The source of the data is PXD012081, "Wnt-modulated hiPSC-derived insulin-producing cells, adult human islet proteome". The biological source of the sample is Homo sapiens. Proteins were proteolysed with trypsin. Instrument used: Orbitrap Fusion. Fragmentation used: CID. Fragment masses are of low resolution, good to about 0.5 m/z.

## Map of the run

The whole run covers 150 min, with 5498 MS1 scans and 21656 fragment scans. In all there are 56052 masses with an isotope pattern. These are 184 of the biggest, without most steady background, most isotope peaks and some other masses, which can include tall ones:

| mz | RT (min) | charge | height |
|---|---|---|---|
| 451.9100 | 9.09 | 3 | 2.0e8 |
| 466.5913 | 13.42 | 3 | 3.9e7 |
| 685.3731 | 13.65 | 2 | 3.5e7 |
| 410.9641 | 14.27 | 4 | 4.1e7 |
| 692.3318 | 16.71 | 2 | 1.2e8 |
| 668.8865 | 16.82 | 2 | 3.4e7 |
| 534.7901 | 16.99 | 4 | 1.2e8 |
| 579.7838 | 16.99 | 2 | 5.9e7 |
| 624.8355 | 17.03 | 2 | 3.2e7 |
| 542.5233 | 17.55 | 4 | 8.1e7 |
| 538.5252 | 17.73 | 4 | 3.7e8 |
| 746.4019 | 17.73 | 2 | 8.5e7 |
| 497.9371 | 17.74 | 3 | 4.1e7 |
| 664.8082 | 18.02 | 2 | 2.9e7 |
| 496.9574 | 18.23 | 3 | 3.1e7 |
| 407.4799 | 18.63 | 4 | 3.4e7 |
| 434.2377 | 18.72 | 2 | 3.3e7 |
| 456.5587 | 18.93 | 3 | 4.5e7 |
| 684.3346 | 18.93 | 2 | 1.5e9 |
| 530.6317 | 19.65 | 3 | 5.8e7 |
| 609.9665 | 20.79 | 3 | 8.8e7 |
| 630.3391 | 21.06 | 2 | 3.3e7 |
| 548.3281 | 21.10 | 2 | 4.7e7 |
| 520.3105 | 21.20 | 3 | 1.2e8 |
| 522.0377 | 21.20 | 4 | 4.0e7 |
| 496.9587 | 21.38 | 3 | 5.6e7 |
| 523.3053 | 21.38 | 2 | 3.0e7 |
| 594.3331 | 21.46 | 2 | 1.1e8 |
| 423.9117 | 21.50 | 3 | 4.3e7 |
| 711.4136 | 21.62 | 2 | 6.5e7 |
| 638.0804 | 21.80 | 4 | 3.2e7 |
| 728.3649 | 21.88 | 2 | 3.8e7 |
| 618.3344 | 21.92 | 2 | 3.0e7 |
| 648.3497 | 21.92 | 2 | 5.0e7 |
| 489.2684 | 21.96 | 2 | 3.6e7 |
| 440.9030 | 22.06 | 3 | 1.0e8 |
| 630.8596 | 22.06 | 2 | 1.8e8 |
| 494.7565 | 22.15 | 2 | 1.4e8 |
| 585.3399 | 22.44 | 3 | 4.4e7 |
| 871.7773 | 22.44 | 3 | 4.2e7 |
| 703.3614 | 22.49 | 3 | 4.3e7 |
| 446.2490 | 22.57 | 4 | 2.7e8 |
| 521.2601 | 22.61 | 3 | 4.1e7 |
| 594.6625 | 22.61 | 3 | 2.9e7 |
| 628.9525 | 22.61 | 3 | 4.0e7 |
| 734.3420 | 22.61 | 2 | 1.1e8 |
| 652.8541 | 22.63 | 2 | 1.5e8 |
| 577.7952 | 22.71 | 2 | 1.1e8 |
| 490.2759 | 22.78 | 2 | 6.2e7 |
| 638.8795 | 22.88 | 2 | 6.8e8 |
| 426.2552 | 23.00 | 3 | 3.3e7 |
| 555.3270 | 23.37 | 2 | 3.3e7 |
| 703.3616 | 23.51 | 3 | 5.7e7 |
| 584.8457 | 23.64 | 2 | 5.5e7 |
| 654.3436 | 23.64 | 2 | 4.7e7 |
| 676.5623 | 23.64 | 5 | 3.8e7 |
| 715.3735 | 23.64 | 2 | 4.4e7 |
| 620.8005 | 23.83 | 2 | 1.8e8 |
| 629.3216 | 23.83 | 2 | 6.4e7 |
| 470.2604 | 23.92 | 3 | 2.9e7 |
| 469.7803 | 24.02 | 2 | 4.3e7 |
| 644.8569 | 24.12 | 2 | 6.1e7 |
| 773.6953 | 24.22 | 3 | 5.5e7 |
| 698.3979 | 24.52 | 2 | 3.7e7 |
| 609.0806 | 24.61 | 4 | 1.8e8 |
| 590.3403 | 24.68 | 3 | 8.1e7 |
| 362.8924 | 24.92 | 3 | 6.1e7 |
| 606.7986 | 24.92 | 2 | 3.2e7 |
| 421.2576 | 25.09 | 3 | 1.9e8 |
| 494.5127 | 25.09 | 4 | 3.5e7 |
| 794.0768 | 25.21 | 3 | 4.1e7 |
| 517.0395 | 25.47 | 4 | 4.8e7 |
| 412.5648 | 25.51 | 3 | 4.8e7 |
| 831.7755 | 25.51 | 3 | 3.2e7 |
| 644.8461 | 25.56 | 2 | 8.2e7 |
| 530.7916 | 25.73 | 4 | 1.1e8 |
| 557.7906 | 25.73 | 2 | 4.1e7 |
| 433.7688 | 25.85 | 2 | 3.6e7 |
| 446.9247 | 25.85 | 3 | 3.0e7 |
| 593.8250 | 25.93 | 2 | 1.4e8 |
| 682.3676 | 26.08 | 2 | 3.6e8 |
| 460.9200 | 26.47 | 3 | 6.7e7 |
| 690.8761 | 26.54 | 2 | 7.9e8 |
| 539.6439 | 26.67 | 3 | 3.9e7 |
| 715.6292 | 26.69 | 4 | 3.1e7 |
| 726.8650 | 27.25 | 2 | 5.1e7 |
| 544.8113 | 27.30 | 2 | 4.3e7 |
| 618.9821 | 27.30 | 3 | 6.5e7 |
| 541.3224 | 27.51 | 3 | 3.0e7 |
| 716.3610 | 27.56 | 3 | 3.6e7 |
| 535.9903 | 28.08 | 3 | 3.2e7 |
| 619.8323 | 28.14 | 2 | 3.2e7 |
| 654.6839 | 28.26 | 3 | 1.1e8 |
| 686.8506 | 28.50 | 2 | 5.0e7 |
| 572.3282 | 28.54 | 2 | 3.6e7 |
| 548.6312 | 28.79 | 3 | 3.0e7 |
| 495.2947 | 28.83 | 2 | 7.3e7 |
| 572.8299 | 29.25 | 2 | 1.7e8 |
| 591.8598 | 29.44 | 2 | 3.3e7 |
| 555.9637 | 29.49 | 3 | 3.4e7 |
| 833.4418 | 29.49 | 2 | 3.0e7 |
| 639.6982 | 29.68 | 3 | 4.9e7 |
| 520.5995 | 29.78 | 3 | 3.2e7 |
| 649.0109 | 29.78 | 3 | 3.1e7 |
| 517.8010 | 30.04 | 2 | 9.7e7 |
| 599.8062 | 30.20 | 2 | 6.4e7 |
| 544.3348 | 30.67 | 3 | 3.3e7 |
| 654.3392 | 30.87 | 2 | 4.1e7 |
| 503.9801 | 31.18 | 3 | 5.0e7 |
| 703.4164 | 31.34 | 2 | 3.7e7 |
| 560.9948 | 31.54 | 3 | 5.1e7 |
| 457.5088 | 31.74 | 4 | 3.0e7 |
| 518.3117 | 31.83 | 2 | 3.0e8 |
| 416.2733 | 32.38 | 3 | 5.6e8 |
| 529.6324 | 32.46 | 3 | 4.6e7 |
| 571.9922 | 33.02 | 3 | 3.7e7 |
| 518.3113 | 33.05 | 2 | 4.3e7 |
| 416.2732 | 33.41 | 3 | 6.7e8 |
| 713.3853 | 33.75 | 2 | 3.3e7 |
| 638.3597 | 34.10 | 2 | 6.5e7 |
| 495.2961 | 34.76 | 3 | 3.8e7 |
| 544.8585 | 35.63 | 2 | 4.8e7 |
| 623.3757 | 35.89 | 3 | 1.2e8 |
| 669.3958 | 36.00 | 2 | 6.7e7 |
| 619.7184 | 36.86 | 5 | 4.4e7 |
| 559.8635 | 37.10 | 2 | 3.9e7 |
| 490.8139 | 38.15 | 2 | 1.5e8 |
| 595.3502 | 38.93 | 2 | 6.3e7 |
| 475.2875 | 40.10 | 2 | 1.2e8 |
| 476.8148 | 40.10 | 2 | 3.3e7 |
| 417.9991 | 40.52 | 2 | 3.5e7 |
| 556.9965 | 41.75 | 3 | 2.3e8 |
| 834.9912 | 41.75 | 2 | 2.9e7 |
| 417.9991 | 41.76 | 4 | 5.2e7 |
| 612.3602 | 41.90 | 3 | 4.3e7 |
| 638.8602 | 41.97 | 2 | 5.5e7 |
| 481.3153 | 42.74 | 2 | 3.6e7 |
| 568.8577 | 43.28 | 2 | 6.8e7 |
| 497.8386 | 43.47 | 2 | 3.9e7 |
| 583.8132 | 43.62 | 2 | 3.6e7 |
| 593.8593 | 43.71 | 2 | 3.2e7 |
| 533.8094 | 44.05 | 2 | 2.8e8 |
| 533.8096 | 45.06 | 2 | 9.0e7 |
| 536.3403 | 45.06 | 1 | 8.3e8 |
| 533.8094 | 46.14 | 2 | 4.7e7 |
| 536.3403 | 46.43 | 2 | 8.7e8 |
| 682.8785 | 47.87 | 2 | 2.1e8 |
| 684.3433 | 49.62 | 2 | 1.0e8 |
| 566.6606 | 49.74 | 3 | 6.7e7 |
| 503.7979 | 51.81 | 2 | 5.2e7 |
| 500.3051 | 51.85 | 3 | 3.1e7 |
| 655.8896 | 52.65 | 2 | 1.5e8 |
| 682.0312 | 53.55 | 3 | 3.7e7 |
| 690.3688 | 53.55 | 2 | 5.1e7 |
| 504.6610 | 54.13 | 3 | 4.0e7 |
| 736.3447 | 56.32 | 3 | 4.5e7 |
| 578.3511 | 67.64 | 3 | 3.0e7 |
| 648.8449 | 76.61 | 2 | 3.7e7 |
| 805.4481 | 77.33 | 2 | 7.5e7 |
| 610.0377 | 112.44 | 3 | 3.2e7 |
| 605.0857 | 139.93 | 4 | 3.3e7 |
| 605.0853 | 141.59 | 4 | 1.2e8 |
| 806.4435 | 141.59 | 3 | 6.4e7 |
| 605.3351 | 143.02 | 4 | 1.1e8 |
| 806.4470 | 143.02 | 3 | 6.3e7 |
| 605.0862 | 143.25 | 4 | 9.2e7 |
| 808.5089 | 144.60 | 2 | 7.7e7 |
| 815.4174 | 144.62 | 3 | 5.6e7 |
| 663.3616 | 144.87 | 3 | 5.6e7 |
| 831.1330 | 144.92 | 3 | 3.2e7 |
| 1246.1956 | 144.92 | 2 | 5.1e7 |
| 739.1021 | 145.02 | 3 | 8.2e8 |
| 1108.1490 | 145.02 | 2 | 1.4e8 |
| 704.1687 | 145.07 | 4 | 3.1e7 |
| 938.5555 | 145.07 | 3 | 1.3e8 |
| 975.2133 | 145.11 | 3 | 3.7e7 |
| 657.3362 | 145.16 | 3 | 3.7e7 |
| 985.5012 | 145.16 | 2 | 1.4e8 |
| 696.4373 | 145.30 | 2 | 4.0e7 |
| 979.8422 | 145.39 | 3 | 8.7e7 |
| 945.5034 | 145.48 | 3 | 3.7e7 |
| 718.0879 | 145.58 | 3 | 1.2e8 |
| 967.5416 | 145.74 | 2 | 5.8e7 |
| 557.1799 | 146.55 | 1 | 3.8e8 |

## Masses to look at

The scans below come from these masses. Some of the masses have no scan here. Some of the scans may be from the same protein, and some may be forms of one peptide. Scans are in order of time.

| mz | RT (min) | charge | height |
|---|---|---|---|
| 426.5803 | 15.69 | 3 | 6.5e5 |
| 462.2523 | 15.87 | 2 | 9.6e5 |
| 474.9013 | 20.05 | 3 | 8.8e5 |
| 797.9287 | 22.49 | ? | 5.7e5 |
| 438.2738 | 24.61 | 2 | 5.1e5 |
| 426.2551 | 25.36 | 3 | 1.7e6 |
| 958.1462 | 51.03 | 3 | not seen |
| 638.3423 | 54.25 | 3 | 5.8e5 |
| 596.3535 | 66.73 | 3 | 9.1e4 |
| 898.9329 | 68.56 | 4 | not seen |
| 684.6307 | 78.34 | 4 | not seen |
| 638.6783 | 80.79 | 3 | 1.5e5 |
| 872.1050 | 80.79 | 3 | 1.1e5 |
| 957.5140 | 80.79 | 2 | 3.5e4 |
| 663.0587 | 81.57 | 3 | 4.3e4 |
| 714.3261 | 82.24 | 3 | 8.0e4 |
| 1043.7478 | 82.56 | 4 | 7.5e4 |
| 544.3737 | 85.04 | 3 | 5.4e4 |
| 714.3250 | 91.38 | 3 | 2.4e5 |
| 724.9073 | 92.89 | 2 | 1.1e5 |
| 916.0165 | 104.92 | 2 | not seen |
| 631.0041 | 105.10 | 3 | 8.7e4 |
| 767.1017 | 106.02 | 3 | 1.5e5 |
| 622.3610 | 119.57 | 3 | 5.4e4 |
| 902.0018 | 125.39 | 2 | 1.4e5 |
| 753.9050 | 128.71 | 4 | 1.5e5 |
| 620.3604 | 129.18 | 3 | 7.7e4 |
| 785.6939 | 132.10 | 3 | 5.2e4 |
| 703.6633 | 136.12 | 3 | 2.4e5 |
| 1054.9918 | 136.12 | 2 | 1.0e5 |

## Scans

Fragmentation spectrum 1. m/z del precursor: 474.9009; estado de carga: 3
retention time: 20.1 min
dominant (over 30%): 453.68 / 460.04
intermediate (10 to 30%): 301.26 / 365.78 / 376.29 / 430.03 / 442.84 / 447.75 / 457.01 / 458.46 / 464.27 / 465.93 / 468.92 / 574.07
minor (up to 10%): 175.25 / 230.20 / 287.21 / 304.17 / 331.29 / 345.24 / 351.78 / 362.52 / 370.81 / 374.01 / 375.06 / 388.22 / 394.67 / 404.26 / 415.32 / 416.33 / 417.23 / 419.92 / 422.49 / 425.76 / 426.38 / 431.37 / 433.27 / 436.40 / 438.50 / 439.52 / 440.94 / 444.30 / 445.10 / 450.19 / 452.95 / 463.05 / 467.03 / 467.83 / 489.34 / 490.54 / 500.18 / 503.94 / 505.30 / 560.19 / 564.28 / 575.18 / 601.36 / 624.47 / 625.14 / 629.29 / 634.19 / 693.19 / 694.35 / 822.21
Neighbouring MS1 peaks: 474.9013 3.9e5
Sequences that fit:
1. (tmt)-SFHEEM(ox)LER (prob. 99%)
From: eIF-2-alpha kinase GCN2 (EIF2AK4, Q9P2K8)
Marked peaks: y1 = 175.25; b3²⁺ = 301.26; y2 = 304.17; b4²⁺ = 365.78; y3 = 417.23; b5²⁺ = 430.03; b2 = 464.27; precursor-H2O³⁺ = 468.92; y4 = 564.28; b3 = 601.36; y5 = 693.19

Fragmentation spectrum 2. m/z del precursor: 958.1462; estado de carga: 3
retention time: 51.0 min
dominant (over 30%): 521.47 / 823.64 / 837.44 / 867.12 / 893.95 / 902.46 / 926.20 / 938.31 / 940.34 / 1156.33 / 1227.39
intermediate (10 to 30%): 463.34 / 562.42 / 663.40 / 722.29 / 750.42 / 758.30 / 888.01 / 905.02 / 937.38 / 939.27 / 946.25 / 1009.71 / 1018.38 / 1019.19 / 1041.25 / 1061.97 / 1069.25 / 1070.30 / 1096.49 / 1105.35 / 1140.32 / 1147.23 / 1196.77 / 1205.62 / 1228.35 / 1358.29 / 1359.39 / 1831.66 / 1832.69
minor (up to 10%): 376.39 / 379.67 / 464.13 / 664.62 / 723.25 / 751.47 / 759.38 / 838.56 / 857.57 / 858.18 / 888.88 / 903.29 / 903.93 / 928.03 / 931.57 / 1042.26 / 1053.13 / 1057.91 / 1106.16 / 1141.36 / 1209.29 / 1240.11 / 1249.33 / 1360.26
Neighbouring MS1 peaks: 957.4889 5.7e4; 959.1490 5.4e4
Sequences that fit:
1. (tmt)-TGVRDPADVSSESDSAMTSSTVSK(tmt) (prob. 99%)
From: Beclin 1-associated autophagy-related key regulator (ATG14, Q6ZNE5)
Marked peaks: b5²⁺ = 379.67; y2 = 463.34; b8²⁺ = 521.47; y3 = 562.42; y4 = 663.40; b12²⁺ = 722.29; y5 = 750.42; y5 iso1 = 751.47; b5 = 758.30; b5 iso1 = 759.38; y14²⁺ or b14²⁺ = 823.64; y6 = 837.44; y6 iso1 = 838.56; y15²⁺ or b15²⁺ = 867.12; b16²⁺ = 902.46; b7 = 926.20; y7 = 938.31; y7 iso1 = 939.27; b18²⁺ = 1018.38; b8 = 1041.25; b8 iso1 = 1042.26; b19-H2O²⁺ = 1053.13; y19²⁺ = 1057.91; b19²⁺ = 1061.97; y8 = 1069.25; y8 iso1 = 1070.30; b20-H2O²⁺ = 1096.49; b20²⁺ = 1105.35; y9 or b9 = 1140.32; b21²⁺ = 1156.33; b22²⁺ = 1205.62; y10 or b10 = 1227.39; b23-H2O²⁺ = 1240.11; b23²⁺ = 1249.33; y16 = 1831.66; y16 iso1 = 1832.69

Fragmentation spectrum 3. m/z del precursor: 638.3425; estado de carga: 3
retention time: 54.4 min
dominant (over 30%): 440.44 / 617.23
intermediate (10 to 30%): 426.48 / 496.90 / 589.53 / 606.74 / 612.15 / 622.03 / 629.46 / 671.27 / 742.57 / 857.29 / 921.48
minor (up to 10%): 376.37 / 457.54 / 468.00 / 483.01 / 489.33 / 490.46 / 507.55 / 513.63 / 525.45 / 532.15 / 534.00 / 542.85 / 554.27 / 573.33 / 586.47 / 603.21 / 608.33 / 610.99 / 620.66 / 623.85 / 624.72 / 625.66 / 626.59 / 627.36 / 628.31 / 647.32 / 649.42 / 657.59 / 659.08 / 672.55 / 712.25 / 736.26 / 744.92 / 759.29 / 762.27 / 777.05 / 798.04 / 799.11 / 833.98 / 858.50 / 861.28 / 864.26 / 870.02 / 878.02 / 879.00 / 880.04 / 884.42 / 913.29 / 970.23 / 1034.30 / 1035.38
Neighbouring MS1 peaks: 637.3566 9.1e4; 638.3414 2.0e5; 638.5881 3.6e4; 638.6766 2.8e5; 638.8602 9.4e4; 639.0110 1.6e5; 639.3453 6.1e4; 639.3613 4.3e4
Sequences that fit:
1. (tmt)-AQLEAHLGQVM(ox)ESVR (prob. 99%)
From: Golgin subfamily A member 2 (GOLGA2, Q08379)
Marked peaks: b6²⁺ = 440.44; b7²⁺ = 496.90; b9²⁺ = 589.53; y11²⁺ = 622.03; b4 = 671.27; y6 = 736.26; b5 or y13²⁺ = 742.57; y7 = 864.26; y8 = 921.48; y9 = 1034.30; y9 iso1 = 1035.38

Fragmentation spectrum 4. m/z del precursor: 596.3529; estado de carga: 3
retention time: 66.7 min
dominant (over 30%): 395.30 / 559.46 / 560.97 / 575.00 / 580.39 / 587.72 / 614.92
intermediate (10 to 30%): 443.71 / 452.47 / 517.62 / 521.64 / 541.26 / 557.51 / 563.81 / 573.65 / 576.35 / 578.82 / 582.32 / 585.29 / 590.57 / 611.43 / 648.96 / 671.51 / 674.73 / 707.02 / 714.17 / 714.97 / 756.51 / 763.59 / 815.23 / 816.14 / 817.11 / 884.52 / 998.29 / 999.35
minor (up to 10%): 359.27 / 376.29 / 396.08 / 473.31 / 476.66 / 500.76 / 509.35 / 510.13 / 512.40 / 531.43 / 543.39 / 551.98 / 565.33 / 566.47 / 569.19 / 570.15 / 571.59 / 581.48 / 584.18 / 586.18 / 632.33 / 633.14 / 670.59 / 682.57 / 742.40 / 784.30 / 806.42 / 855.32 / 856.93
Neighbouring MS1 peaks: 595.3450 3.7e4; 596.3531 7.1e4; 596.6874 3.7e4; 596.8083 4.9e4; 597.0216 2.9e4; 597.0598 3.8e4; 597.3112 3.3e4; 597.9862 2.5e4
Sequences that fit:
1. (tmt)-K(tmt)SDNPLDIAVTR (prob. 99%)
From: Bromodomain adjacent to zinc finger domain protein 2B (BAZ2B, Q9UIF8)
Marked peaks: b3²⁺ = 395.30; b4²⁺ = 452.47; y10²⁺ or b6²⁺ = 557.51; y5 = 559.46; b1 = 587.72; precursor-H2O³⁺ = 590.57; b7²⁺ = 614.92; b8²⁺ = 671.51; b2 or y6 = 674.73; b9²⁺ = 707.02; b10²⁺ = 756.51; y8 = 884.52

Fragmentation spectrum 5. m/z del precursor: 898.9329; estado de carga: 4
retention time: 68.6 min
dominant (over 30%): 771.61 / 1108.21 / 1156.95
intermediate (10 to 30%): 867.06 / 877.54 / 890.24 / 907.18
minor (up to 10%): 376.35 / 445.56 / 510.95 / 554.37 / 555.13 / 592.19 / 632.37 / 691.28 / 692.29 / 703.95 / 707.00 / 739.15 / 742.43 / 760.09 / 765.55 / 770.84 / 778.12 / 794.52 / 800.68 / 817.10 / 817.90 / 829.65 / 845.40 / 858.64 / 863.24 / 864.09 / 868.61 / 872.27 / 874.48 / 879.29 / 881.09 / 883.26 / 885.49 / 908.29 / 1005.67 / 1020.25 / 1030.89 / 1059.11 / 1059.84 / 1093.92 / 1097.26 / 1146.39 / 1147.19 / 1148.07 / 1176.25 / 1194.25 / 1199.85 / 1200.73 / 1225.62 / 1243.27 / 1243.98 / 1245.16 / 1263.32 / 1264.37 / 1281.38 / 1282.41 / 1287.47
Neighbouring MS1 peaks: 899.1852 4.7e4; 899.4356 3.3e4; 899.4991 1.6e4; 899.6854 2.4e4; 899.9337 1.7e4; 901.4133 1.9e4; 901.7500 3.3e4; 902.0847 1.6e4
Sequences that fit:
1. (tmt)-C(cam)SDVSELSSSPPGPYHQEPYVC(cam)K(tmt)PEER (prob. 99%)
From: 5'-AMP-activated protein kinase subunit beta-1 (PRKAB1, Q9Y478)
Marked peaks: b3 = 592.19; b4 = 691.28; b4 iso1 = 692.29; y17³⁺ = 771.61; b5 = 778.12; y18³⁺ = 800.68; y21-H2O³⁺ or b6-NH3 = 890.24; b6 = 907.18; b6 iso1 = 908.29; y14²⁺ = 1030.89; b18²⁺ = 1093.92; y16²⁺ = 1108.21; y7 = 1146.39; y17²⁺ = 1156.95; b10 = 1281.38; b10 iso1 = 1282.41

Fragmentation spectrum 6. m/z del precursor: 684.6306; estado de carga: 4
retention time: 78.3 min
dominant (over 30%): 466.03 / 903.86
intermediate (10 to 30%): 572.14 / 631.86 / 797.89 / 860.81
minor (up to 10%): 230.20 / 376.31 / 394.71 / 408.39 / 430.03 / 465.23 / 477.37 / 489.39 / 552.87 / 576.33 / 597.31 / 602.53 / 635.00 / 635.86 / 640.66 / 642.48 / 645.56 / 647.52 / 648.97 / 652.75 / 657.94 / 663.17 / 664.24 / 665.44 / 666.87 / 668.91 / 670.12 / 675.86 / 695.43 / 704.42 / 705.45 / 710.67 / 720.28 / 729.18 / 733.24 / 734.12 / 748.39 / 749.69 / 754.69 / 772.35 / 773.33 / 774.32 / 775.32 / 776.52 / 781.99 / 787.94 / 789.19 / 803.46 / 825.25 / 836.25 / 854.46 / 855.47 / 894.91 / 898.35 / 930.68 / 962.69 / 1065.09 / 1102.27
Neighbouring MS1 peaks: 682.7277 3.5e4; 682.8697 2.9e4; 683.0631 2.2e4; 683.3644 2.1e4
Sequences that fit:
1. (tmt)-VK(tmt)EDPDQGESMK(tmt)PLTFAR (prob. 99%)
From: Glycosyltransferase 8 domain-containing protein 1 (GLT8D1, Q68CQ7)
Marked peaks: b3²⁺ = 408.39; b4²⁺ = 466.03; b6²⁺ = 572.14; y9-NH3²⁺ or y9-H2O²⁺ = 631.86; y9²⁺ = 640.66; y6 = 704.42; y6 iso1 = 705.45; b9²⁺ = 729.18; y12²⁺ = 797.89; y14²⁺ = 903.86

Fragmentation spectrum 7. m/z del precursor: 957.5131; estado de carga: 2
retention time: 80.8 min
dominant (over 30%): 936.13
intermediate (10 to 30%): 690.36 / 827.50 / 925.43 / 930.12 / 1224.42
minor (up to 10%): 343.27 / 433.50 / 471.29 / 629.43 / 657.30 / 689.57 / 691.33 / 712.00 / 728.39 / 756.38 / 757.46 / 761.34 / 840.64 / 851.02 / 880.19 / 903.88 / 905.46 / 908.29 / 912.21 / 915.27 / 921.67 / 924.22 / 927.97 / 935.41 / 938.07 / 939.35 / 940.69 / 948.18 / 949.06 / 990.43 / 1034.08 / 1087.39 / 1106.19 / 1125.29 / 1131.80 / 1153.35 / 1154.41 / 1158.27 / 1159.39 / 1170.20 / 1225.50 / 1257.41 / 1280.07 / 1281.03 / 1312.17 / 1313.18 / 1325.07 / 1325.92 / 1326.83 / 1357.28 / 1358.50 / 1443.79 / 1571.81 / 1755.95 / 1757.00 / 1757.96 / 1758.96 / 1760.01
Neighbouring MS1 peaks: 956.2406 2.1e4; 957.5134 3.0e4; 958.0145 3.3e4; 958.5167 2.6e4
Sequences that fit:
1. (tmt)-LQGEVAYYAPC(cam)GK(tmt) (prob. 99%)
From: Bromodomain adjacent to zinc finger domain protein 2B (BAZ2B, Q9UIF8)
Marked peaks: b4 = 657.30; y4 = 690.36; y4 iso1 = 691.33; b5 = 756.38; b5 iso1 = 757.46; y5 = 761.34; b6 = 827.50; y6 = 924.22; b7 = 990.43; y7 = 1087.39; b8 = 1153.35; b8 iso1 = 1154.41; b9 = 1224.42; b9 iso1 = 1225.50; y9 = 1257.41; y11 = 1443.79; y12 = 1571.81

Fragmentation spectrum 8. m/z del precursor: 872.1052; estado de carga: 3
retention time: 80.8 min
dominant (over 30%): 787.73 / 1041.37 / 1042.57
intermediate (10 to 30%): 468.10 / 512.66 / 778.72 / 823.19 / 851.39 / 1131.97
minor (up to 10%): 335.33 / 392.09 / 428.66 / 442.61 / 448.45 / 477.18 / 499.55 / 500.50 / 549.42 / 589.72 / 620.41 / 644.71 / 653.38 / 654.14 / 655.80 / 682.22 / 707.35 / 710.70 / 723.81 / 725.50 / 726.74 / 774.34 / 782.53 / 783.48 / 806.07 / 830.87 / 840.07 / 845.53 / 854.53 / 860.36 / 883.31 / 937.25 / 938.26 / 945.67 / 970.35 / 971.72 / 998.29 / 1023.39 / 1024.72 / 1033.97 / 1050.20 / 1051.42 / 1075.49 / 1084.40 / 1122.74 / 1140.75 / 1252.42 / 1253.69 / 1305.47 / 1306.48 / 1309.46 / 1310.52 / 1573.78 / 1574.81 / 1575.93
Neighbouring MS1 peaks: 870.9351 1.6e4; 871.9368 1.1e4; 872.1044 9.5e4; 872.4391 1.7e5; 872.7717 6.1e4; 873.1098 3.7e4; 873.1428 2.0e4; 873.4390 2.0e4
Sequences that fit:
1. (tmt)-VVAPEGTSAPGGGPGTLDDSATIC(cam)R (prob. 99%)
From: Transcription intermediary factor 1-beta (TRIM28, Q13263)
Marked peaks: y2 = 335.33; y3 = 448.45; b3 = 499.55; b3 iso1 = 500.50; y4 = 549.42; y5 = 620.41; y12²⁺ = 653.38; y13²⁺ = 682.22; y14²⁺ = 710.70; b5 = 725.50; y16-H2O²⁺ or y16-NH3²⁺ = 778.72; b6 = 782.53; y16²⁺ = 787.73; y17²⁺ = 823.19; b20²⁺ = 998.29; b21-H2O²⁺ = 1024.72; b9 = 1041.37; b9 iso1 = 1042.57; b23-H2O²⁺ = 1131.97; b23²⁺ = 1140.75; y12 = 1305.47; y12 iso1 = 1306.48; y16 = 1573.78; y16 iso1 = 1574.81

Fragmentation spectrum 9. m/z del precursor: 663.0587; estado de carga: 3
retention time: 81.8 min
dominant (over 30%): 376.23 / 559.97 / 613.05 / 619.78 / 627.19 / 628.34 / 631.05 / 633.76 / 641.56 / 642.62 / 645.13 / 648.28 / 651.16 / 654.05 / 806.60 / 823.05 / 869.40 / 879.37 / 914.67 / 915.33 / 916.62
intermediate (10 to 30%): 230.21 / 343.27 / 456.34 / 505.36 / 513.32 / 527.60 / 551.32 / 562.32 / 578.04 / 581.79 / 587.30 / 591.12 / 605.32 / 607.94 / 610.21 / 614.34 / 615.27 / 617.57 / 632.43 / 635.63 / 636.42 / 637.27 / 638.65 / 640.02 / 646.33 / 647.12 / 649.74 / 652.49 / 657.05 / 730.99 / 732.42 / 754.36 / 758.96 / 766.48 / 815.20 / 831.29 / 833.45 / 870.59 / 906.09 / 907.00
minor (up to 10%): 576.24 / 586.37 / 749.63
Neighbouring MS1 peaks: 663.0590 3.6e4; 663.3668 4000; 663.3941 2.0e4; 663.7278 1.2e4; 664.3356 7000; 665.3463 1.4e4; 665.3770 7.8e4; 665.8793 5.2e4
Sequences that fit:
1. (tmt)-ILANLDRETVQEK(tmt) (prob. 99%)
From: Protein SERAC1 (SERAC1, Q96JX3)
Marked peaks: b1 = 343.27; y1 = 376.23; b2 = 456.34; y2 = 505.36; b7²⁺ = 513.32; b3 = 527.60; y7²⁺ = 559.97; b8²⁺ = 578.04; y8²⁺ = 617.57; b4 = 641.56; y10²⁺ = 730.99; y4 = 732.42; b5 = 754.36; y11²⁺ = 766.48; b12²⁺ = 806.60; y12²⁺ = 823.05; y5 = 833.45; b6 = 869.40; b6 iso1 = 870.59

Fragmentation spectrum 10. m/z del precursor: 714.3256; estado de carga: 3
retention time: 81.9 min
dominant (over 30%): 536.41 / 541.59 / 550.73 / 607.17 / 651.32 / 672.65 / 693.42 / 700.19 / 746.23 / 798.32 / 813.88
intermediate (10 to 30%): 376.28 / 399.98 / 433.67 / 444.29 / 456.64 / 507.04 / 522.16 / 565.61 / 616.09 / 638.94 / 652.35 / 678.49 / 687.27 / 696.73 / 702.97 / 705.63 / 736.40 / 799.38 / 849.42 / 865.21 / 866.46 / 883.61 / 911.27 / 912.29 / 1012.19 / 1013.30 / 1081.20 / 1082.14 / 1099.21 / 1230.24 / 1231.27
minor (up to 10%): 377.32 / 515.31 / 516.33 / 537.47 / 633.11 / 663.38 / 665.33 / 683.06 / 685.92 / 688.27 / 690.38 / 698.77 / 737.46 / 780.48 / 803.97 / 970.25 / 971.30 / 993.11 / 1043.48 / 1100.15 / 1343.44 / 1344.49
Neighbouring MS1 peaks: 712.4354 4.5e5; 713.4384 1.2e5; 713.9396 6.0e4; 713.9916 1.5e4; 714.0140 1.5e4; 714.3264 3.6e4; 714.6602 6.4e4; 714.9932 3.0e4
Sequences that fit:
1. (tmt)-M(ox)AC(cam)GAEFSMIM(ox)DC(cam)K(tmt) (prob. 99%)
From: Protein RCC2 (RCC2, Q9P258)
Marked peaks: y1 = 376.28; y4²⁺ = 399.98; b7²⁺ = 507.04; y2 = 536.41; y2 iso1 = 537.47; b8²⁺ = 550.73; y7²⁺ = 565.61; b9²⁺ = 616.09; y8²⁺ = 638.94; y3 = 651.32; y3 iso1 = 652.35; b10-H2O²⁺ = 663.38; b4 = 665.33; b10²⁺ = 672.65; b5 = 736.40; b5 iso1 = 737.46; b11²⁺ = 746.23; y4 = 798.32; y4 iso1 = 799.38; b6 = 865.21; y5 = 911.27; y5 iso1 = 912.29; b10 = 1343.44; b10 iso1 = 1344.49

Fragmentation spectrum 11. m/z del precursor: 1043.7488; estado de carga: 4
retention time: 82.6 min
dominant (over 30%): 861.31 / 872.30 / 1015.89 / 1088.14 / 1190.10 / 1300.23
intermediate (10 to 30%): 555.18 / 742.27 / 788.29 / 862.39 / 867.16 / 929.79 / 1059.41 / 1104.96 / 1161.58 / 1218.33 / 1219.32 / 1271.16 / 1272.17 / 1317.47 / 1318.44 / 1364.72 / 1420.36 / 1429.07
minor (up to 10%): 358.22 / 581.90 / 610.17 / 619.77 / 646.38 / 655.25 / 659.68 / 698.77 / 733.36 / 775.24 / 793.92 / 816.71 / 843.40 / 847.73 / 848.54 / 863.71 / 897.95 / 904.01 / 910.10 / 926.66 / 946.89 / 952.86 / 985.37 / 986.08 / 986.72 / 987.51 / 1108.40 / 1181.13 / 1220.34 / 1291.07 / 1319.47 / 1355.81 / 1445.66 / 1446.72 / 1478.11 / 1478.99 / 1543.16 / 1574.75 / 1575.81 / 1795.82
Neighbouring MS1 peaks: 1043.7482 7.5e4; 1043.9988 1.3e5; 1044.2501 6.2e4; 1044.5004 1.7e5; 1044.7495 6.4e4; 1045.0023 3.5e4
Sequences that fit:
1. (tmt)-QGSGSSQPMEVQEGYGFGSGDDPYSSAEPHVSGVK(tmt)R (prob. 99%)
From: Transcription intermediary factor 1-beta (TRIM28, Q13263)
Marked peaks: b1 = 358.22; y8²⁺ = 555.18; b5 = 646.38; b6 = 733.36; y12²⁺ = 742.27; y5 = 775.24; b7-H2O = 843.40; y22³⁺ = 847.73; b7 = 861.31; b7 iso1 = 862.39; y14²⁺ = 872.30; y24³⁺ = 910.10; y15²⁺ = 929.79; y17²⁺ = 1015.89; y18²⁺ = 1059.41; y8 = 1108.40; b10 = 1218.33; b10 iso1 = 1219.32; y22²⁺ = 1271.16; y35³⁺ = 1272.17; b11 = 1317.47; b11 iso1 = 1318.44; b12 = 1445.66; b12 iso1 = 1446.72; b13 = 1574.75; b13 iso1 = 1575.81

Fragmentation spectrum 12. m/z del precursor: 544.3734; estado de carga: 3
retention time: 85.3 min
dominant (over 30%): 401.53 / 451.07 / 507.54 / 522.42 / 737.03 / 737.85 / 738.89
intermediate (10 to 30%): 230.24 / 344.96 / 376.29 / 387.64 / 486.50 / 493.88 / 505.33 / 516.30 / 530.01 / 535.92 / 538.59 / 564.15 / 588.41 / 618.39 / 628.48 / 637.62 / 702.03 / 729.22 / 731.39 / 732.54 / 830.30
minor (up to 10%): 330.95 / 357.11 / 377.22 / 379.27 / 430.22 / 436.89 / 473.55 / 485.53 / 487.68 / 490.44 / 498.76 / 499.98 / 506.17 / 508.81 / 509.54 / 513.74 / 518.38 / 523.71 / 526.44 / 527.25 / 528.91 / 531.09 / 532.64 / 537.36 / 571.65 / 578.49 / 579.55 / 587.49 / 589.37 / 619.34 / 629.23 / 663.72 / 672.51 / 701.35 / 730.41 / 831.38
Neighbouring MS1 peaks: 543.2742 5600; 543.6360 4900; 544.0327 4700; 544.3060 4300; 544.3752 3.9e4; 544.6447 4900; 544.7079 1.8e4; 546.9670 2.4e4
Sequences that fit:
1. (tmt)-K(tmt)TLVIIEK(tmt) (prob. 99%)
From: Protein PAT1 homolog 1 (PATL1, Q86TB9)
Marked peaks: b2²⁺ = 344.96; y1 = 376.29; y1 iso1 = 377.22; b3²⁺ = 401.53; b4²⁺ = 451.07; y2 = 505.33; y2 iso1 = 506.17; b5²⁺ = 507.54; precursor-H2O³⁺ = 538.59; b6²⁺ = 564.15; b1 = 587.49; y3 = 618.39; y3 iso1 = 619.34; b7²⁺ = 628.48; y4 = 731.39; y4 iso1 = 732.54

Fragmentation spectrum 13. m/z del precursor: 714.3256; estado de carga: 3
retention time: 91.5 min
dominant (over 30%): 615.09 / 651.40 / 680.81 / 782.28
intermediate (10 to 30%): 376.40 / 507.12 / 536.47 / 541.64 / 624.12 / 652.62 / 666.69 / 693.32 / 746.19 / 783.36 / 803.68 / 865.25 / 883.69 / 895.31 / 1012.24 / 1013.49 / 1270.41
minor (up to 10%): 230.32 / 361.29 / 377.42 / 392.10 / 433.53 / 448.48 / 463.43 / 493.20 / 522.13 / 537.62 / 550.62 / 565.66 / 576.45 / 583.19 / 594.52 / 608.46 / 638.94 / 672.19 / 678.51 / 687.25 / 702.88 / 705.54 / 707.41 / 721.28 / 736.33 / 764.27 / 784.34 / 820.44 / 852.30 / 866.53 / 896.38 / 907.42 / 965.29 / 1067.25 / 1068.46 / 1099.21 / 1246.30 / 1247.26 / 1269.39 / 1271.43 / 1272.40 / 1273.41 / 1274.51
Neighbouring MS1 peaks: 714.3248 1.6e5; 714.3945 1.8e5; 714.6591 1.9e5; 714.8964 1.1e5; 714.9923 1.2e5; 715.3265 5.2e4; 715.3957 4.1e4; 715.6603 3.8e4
The same precursor as scan 10, but 10 min later. A modification may sit on another residue here, which would move the fragments between the two sites. The peaks in common include scan 10's b7²⁺, b8²⁺, b11²⁺, y1, y2, y3, y7²⁺ and y8²⁺.
Sequences that fit:
1. (tmt)-M(ox)AC(cam)GAEFSM(ox)IMDC(cam)K(tmt) (prob. 99%)
From: Protein RCC2 (RCC2, Q9P258)
Marked peaks: y1 = 376.40; y1 iso1 = 377.42; b7²⁺ = 507.12; y2 = 536.47; y2 iso1 = 537.62; b8²⁺ = 550.62; y7²⁺ = 565.66; b9-H2O²⁺ = 615.09; b9²⁺ = 624.12; y8²⁺ = 638.94; y3 = 651.40; b5 = 736.33; b11²⁺ = 746.19; y4-H2O = 764.27; y4 = 782.28; y4 iso1 = 783.36; b12²⁺ = 803.68; b6 = 865.25; b13²⁺ = 883.69; y5 = 895.31; y5 iso1 = 896.38; b7 = 1012.24; b9 = 1246.30; b9 iso1 = 1247.26

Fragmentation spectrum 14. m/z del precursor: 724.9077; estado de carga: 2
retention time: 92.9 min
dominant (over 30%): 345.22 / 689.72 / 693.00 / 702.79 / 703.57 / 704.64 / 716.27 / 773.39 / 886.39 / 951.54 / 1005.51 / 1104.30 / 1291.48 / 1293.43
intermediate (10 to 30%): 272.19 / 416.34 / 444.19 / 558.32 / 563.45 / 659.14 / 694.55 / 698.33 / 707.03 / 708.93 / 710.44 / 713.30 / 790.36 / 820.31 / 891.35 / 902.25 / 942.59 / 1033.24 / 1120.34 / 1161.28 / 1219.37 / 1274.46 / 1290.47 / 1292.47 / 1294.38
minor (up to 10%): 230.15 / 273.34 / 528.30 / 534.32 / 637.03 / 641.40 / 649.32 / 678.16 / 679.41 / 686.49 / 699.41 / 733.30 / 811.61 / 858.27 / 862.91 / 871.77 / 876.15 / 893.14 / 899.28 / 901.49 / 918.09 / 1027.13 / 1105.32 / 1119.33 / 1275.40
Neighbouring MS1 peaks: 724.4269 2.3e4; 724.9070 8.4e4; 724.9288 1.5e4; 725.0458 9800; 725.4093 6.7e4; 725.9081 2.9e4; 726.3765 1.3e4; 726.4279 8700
Sequences that fit:
1. (tmt)-DVNTGGIFQLR (prob. 99%)
From: Kinesin-like protein KIF13A (KIF13A, Q9H1H9)
Marked peaks: b1 = 345.22; y3 or a2 = 416.34; b2 = 444.19; b3 = 558.32; y4 = 563.45; b4-H2O = 641.40; b4 = 659.14; b5-H2O = 698.33; y6 = 733.30; b6 = 773.39; y7 = 790.36; a7 = 858.27; b7 = 886.39; y8 = 891.35; y9 = 1005.51; b8 = 1033.24; y10 = 1104.30; y10 iso1 = 1105.32; b9 = 1161.28; b10 = 1274.46; b10 iso1 = 1275.40

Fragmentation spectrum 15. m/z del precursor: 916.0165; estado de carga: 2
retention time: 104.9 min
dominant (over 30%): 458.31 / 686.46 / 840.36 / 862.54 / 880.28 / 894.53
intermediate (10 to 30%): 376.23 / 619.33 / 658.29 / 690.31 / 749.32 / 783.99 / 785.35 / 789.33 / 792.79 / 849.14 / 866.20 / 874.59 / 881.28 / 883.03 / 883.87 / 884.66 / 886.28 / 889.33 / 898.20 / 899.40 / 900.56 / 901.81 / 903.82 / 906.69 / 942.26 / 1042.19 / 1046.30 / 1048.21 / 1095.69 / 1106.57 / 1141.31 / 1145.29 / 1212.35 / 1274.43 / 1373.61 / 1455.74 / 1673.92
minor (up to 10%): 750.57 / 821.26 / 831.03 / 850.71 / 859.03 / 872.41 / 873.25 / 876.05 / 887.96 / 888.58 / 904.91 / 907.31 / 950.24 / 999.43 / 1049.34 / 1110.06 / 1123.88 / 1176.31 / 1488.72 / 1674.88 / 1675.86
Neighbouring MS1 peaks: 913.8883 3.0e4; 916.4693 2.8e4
Sequences that fit:
1. (tmt)-LDVEVEQVANEK(tmt) (prob. 99%)
From: Guanylate cyclase soluble subunit alpha-2 (GUCY1A2, P33402)
Marked peaks: y1 = 376.23; b2 = 458.31; y3 = 619.33; a4 = 658.29; b4 = 686.46; y4 = 690.31; b5 = 785.35; y5 = 789.33; y7 = 1046.30; y8 = 1145.29; y9 = 1274.43; y10 = 1373.61; b11 = 1455.74; y11 = 1488.72

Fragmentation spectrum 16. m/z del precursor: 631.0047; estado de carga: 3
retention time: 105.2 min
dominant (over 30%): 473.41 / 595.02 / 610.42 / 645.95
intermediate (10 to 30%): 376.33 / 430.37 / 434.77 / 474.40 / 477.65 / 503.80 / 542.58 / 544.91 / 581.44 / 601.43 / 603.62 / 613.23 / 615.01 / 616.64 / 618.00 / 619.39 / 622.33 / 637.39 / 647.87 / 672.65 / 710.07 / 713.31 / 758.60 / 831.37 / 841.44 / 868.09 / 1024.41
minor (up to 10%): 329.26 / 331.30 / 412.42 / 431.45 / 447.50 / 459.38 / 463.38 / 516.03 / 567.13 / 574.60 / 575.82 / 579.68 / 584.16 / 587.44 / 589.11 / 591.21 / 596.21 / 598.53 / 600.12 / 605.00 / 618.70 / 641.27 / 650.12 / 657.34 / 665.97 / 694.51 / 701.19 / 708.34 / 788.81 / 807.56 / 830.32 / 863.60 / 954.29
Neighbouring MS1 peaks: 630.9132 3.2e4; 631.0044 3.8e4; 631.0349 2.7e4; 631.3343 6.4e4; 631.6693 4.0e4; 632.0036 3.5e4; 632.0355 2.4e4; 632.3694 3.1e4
Sequences that fit:
1. (tmt)-SLPNWM(ox)NMAQPK(tmt) (prob. 75%)
2. (tmt)-SLPNWMNM(ox)AQPK(tmt) (prob. 10%)
Localization is not certain.
From: Exocyst complex component 4 (EXOC4, Q96A65)
Marked peaks, assuming the first: y1 = 376.33; b2-H2O = 412.42; b2 = 430.37; b2 iso1 = 431.45; y6²⁺ = 459.38; y2 = 473.41; y2 iso1 = 474.40; b7²⁺ = 544.91; y3 = 601.43; b8²⁺ = 610.42; b9²⁺ = 645.95; b10²⁺ = 710.07; b11²⁺ = 758.60

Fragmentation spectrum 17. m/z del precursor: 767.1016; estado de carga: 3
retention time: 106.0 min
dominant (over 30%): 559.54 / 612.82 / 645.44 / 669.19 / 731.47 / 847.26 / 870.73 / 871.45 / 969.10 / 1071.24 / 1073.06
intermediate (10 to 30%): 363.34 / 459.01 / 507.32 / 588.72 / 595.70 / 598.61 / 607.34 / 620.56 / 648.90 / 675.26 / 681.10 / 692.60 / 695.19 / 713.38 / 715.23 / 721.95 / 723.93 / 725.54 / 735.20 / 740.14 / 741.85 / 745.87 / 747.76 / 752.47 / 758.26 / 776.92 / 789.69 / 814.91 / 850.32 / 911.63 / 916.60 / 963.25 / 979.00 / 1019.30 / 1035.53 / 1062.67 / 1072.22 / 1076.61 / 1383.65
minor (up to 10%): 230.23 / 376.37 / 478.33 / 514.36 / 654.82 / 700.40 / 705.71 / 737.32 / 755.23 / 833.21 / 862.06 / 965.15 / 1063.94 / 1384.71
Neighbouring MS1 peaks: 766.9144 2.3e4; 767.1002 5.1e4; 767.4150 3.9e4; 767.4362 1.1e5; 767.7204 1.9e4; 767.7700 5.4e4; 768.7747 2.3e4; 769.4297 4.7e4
Sequences that fit:
1. (tmt)-LTDK(tmt)PPLLIQDEDSTR (prob. 99%)
From: Protein Shroom2 (SHROOM2, Q13796)
Marked peaks: y3 = 363.34; b4²⁺ = 459.01; y4 = 478.33; b5²⁺ = 507.32; b3 = 559.54; y10²⁺ = 595.70; y5 = 607.34; b7²⁺ = 612.82; b8²⁺ = 669.19; y12²⁺ = 692.60; b9²⁺ = 725.54; b10²⁺ = 789.69; b11²⁺ = 847.26; y7 = 850.32; y13²⁺ = 871.45; b12²⁺ = 911.63; b4 = 916.60; b13²⁺ = 969.10; y15²⁺ = 979.00; y9 = 1076.61; y12 = 1383.65; y12 iso1 = 1384.71

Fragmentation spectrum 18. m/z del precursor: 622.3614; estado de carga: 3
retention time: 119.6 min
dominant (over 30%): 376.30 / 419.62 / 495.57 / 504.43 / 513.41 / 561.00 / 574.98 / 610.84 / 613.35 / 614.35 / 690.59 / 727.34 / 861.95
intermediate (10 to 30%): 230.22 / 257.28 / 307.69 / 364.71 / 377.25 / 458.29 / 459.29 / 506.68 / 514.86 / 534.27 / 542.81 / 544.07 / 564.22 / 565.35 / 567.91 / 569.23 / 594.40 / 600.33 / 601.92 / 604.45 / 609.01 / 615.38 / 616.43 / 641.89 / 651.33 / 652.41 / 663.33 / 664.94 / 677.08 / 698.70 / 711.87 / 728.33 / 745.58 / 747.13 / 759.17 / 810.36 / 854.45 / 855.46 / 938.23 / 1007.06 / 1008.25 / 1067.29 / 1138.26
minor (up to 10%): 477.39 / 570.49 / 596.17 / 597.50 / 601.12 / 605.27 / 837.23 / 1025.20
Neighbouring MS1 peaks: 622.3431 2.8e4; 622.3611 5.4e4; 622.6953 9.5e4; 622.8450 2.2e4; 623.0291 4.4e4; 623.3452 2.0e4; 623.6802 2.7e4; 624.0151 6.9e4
Sequences that fit:
1. (tmt)-AFNQFSTLITHK(tmt) (prob. 99%)
From: Zinc finger protein 93 (ZNF93, P35789)
Marked peaks: y2²⁺ = 257.28; y1 = 376.30; y1 iso1 = 377.25; b7-H2O²⁺ = 504.43; y2 or b7²⁺ = 513.41; y7²⁺ = 514.86; a3 = 534.27; b8-H2O²⁺ = 561.00; b10²⁺ = 677.08; b4 = 690.59; y4 = 727.34; y4 iso1 = 728.33; b11²⁺ = 745.58

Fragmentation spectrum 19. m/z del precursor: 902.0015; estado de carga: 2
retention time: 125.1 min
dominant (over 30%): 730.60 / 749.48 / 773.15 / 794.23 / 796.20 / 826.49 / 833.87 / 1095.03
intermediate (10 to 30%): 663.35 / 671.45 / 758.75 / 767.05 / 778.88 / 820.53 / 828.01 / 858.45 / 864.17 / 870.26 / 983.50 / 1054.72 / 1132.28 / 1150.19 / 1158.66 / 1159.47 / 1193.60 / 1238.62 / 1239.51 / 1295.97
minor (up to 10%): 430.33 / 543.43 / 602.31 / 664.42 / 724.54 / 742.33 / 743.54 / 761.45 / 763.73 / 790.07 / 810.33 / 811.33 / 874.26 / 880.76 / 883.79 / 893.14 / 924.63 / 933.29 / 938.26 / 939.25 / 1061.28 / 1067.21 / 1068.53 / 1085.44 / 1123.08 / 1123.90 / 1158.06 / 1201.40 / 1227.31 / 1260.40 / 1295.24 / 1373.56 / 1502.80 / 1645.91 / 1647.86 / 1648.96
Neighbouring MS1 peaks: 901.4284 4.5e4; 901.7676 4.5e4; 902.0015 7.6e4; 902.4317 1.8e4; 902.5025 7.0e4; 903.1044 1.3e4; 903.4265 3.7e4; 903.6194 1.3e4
Sequences that fit:
1. (tmt)-AELQAQIAFLQGER (prob. 99%)
From: Striatin (STRN, O43815)
Marked peaks: b2 = 430.33; b3 = 543.43; y5 = 602.31; b4 = 671.45; b5-H2O = 724.54; y6 = 749.48; y7 = 820.53; precursor-H2O²⁺ = 893.14; b7 = 983.50; b8 = 1054.72; y13 = 1502.80

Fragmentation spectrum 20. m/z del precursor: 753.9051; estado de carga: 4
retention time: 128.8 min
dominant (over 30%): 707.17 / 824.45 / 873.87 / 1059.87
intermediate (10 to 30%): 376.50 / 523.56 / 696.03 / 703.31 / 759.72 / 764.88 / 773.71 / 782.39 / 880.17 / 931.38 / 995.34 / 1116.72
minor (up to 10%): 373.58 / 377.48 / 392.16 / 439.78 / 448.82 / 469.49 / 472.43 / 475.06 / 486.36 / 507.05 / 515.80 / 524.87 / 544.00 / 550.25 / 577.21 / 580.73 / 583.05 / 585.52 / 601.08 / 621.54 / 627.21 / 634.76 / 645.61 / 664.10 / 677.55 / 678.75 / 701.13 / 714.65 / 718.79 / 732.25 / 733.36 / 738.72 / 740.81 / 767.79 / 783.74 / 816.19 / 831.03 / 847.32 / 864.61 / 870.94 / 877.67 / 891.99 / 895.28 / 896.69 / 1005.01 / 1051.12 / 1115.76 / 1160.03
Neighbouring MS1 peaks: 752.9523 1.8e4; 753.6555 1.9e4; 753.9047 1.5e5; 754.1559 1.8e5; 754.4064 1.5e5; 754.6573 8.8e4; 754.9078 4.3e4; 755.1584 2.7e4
Sequences that fit:
1. (tmt)-ATQDSDTVK(tmt)LEVDQELSN(deam)GFK(tmt) (prob. 45%)
From: Torsin-1A-interacting protein 1 (TOR1AIP1, Q5JTV8), if the peptide is right
Marked peaks: y1 = 376.50; y1 iso1 = 377.48; y2 = 523.56; y4-H2O = 677.55; b9²⁺ = 703.31; b5 = 732.25; b10²⁺ = 759.72; y5 = 782.39; b11²⁺ = 824.45; b12²⁺ = 873.87; b13²⁺ = 931.38; b14²⁺ = 995.34; b15²⁺ = 1059.87

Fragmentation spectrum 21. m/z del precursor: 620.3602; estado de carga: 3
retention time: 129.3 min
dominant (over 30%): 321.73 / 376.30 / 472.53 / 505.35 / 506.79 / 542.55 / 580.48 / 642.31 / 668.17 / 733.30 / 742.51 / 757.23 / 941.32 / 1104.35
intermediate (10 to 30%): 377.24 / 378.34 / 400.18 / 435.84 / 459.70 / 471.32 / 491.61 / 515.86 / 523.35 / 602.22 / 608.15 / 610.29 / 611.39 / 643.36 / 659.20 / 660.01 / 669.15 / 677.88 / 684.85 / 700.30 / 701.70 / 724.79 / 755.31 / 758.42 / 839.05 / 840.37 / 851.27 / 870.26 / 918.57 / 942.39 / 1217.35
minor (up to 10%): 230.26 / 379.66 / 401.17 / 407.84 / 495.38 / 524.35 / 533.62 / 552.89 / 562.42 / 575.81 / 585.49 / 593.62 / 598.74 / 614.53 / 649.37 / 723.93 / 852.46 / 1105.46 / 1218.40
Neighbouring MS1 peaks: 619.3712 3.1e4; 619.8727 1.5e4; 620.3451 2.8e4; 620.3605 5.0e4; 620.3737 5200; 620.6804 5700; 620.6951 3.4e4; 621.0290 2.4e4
Sequences that fit:
1. (tmt)-EILDGLAYIHEK(tmt) (prob. 99%)
From: eIF-2-alpha kinase GCN2 (EIF2AK4, Q9P2K8)
Marked peaks: y3²⁺ = 321.73; y1 = 376.30; y1 iso1 = 377.24; y4²⁺ = 378.34; b6²⁺ = 435.84; y5²⁺ = 459.70; b7²⁺ = 471.32; y6²⁺ = 495.38; y2 = 505.35; b8²⁺ = 552.89; y8²⁺ = 580.48; precursor-H2O³⁺ = 614.53; y3 = 642.31; y3 iso1 = 643.36; b10²⁺ = 677.88; b4 = 700.30; b11-H2O²⁺ = 733.30; b11²⁺ = 742.51; y4 = 755.31; b5 = 757.23; b5 iso1 = 758.42; b6 = 870.26; y5 = 918.57; b7 = 941.32; b7 iso1 = 942.39; b8 = 1104.35; b8 iso1 = 1105.46

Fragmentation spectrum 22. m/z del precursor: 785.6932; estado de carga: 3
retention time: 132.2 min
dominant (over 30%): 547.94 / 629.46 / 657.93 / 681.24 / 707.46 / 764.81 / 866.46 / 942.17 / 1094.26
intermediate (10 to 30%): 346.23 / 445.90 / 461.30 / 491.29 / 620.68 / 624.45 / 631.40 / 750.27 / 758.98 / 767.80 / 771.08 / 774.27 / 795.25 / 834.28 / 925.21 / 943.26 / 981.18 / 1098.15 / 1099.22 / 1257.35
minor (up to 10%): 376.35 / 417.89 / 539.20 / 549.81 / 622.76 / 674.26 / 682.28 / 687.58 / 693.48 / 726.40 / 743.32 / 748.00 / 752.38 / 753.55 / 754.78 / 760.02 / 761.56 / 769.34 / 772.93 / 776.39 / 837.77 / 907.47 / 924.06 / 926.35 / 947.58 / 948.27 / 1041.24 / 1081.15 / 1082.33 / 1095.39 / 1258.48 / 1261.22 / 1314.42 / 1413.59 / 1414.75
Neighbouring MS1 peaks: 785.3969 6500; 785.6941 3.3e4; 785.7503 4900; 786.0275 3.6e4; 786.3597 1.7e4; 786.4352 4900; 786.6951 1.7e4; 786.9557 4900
Sequences that fit:
1. (tmt)-SENNC(cam)FLYGVFNGYDGNR (prob. 99%)
From: TGF-beta-activated kinase 1 and MAP3K7-binding protein 1 (TAB1, Q15750)
Marked peaks: y3 = 346.23; b2 = 445.90; b6²⁺ = 491.29; y10²⁺ = 549.81; y11²⁺ = 631.40; b9²⁺ = 657.93; b4 = 674.26; y6 = 681.24; y6 iso1 = 682.28; y12²⁺ = 687.58; b10²⁺ = 707.46; y13-H2O²⁺ = 752.38; y13²⁺ = 761.56; y7 = 795.25; b5 = 834.28; b12²⁺ = 837.77; b13²⁺ = 866.46; y8-H2O = 924.06; y8-NH3 = 925.21; y8-NH3 iso1 = 926.35; y8 = 942.17; y8 iso1 = 943.26; b14²⁺ = 948.27; b6 = 981.18; y9 = 1041.24; b7 = 1094.26; b7 iso1 = 1095.39; y10 = 1098.15; y10 iso1 = 1099.22; b8 = 1257.35; b8 iso1 = 1258.48; y11 = 1261.22; b9 = 1314.42; b10 = 1413.59; b10 iso1 = 1414.75

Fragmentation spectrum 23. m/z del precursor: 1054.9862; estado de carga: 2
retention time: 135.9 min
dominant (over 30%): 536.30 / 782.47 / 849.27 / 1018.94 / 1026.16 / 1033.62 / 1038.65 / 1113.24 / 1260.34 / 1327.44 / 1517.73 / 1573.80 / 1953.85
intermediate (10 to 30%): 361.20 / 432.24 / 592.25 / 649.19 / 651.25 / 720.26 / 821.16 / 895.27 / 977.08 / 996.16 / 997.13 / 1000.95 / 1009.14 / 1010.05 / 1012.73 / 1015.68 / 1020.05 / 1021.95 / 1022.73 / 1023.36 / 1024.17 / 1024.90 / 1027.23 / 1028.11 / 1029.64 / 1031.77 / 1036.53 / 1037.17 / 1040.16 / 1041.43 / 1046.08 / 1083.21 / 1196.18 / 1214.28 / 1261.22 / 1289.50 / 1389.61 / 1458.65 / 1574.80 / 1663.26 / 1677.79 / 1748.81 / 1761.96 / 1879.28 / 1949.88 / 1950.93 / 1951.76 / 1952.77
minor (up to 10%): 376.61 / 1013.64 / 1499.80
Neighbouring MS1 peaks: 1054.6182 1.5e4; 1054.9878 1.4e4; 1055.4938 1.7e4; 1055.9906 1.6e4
Compared with scan 13, the neutral mass is about 32.00 Da lighter. Shared peaks include that scan's y2, y3, y4 and y5. Shifted by that mass: that scan's b9 to 1214.28.
Sequences that fit:
1. (tmt)-MAC(cam)GAEFSMIMDC(cam)K(tmt) (prob. 99%)
From: Protein RCC2 (RCC2, Q9P258)
Marked peaks: b1 = 361.20; b2 = 432.24; y2 = 536.30; b3 = 592.25; b4 = 649.19; y3 = 651.25; b5 = 720.26; y4 = 782.47; b6 = 849.27; y5 = 895.27; b7 = 996.16; b7 iso1 = 997.13; y6 = 1026.16; y6 iso1 = 1027.23; precursor-H2O²⁺ = 1046.08; b8 = 1083.21; y7 = 1113.24; b9 = 1214.28; y8 = 1260.34; y8 iso1 = 1261.22; b10 = 1327.44; y9 = 1389.61; b11 = 1458.65; y11 = 1517.73; b12 = 1573.80; b12 iso1 = 1574.80; y12 = 1677.79; y13 = 1748.81

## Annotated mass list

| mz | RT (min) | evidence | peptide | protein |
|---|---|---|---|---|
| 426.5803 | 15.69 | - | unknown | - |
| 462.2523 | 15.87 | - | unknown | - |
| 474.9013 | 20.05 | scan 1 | (tmt)-SFHEEM(ox)LER | EIF2AK4 |
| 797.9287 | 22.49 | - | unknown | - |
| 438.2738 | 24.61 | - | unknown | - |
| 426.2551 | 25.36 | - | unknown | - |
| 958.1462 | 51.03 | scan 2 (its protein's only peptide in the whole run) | (tmt)-TGVRDPADVSSESDSAMTSSTVSK(tmt) | ATG14 (rests on one peptide) |
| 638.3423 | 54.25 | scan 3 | (tmt)-AQLEAHLGQVM(ox)ESVR | GOLGA2 |
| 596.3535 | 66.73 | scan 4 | (tmt)-K(tmt)SDNPLDIAVTR | BAZ2B |
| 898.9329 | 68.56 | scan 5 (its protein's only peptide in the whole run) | (tmt)-C(cam)SDVSELSSSPPGPYHQEPYVC(cam)K(tmt)PEER | PRKAB1 (rests on one peptide) |
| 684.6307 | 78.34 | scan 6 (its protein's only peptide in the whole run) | (tmt)-VK(tmt)EDPDQGESMK(tmt)PLTFAR | GLT8D1 (rests on one peptide) |
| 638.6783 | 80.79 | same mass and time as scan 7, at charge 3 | (tmt)-LQGEVAYYAPC(cam)GK(tmt) | BAZ2B |
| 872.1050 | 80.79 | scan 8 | (tmt)-VVAPEGTSAPGGGPGTLDDSATIC(cam)R | TRIM28 |
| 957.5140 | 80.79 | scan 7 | (tmt)-LQGEVAYYAPC(cam)GK(tmt) | BAZ2B |
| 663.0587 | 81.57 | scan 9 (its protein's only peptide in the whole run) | (tmt)-ILANLDRETVQEK(tmt) | SERAC1 (rests on one peptide) |
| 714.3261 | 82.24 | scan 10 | (tmt)-M(ox)AC(cam)GAEFSMIM(ox)DC(cam)K(tmt) | RCC2 |
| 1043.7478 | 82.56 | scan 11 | (tmt)-QGSGSSQPMEVQEGYGFGSGDDPYSSAEPHVSGVK(tmt)R | TRIM28 |
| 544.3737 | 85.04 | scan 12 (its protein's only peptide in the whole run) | (tmt)-K(tmt)TLVIIEK(tmt) | PATL1 (rests on one peptide) |
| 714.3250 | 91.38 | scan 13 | (tmt)-M(ox)AC(cam)GAEFSM(ox)IMDC(cam)K(tmt) | RCC2 |
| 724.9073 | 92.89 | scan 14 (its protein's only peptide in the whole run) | (tmt)-DVNTGGIFQLR | KIF13A (rests on one peptide) |
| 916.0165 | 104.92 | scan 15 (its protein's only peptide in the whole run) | (tmt)-LDVEVEQVANEK(tmt) | GUCY1A2 (rests on one peptide) |
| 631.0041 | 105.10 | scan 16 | (tmt)-SLPNWM(ox)NMAQPK(tmt) (site uncertain) | EXOC4 |
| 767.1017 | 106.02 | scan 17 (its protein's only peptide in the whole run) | (tmt)-LTDK(tmt)PPLLIQDEDSTR | SHROOM2 (rests on one peptide) |
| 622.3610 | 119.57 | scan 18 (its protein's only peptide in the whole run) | (tmt)-AFNQFSTLITHK(tmt) | ZNF93 (rests on one peptide) |
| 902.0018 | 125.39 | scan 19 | (tmt)-AELQAQIAFLQGER | STRN |
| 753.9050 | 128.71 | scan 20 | (tmt)-ATQDSDTVK(tmt)LEVDQELSN(deam)GFK(tmt) (only a guess) | TOR1AIP1, if the peptide is right |
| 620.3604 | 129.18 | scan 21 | (tmt)-EILDGLAYIHEK(tmt) | EIF2AK4 |
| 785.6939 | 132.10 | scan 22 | (tmt)-SENNC(cam)FLYGVFNGYDGNR | TAB1 |
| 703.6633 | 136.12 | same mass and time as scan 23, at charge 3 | (tmt)-MAC(cam)GAEFSMIMDC(cam)K(tmt) | RCC2 |
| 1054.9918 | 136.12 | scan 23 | (tmt)-MAC(cam)GAEFSMIMDC(cam)K(tmt) | RCC2 |

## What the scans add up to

- Scans 1 and 21: 2 peptides of eIF-2-alpha kinase GCN2 (EIF2AK4, Q9P2K8). These scans cover residues 144-152 and 831-842 of its 1649 residues.
- Scans 4 and 7: 2 peptides of Bromodomain adjacent to zinc finger domain protein 2B (BAZ2B, Q9UIF8). These scans cover residues 766-778 and 1865-1876 of its 2168 residues.
- Scans 8 and 11: 2 peptides of Transcription intermediary factor 1-beta (TRIM28, Q13263). These scans cover residues 435-470 and 605-629 of its 835 residues.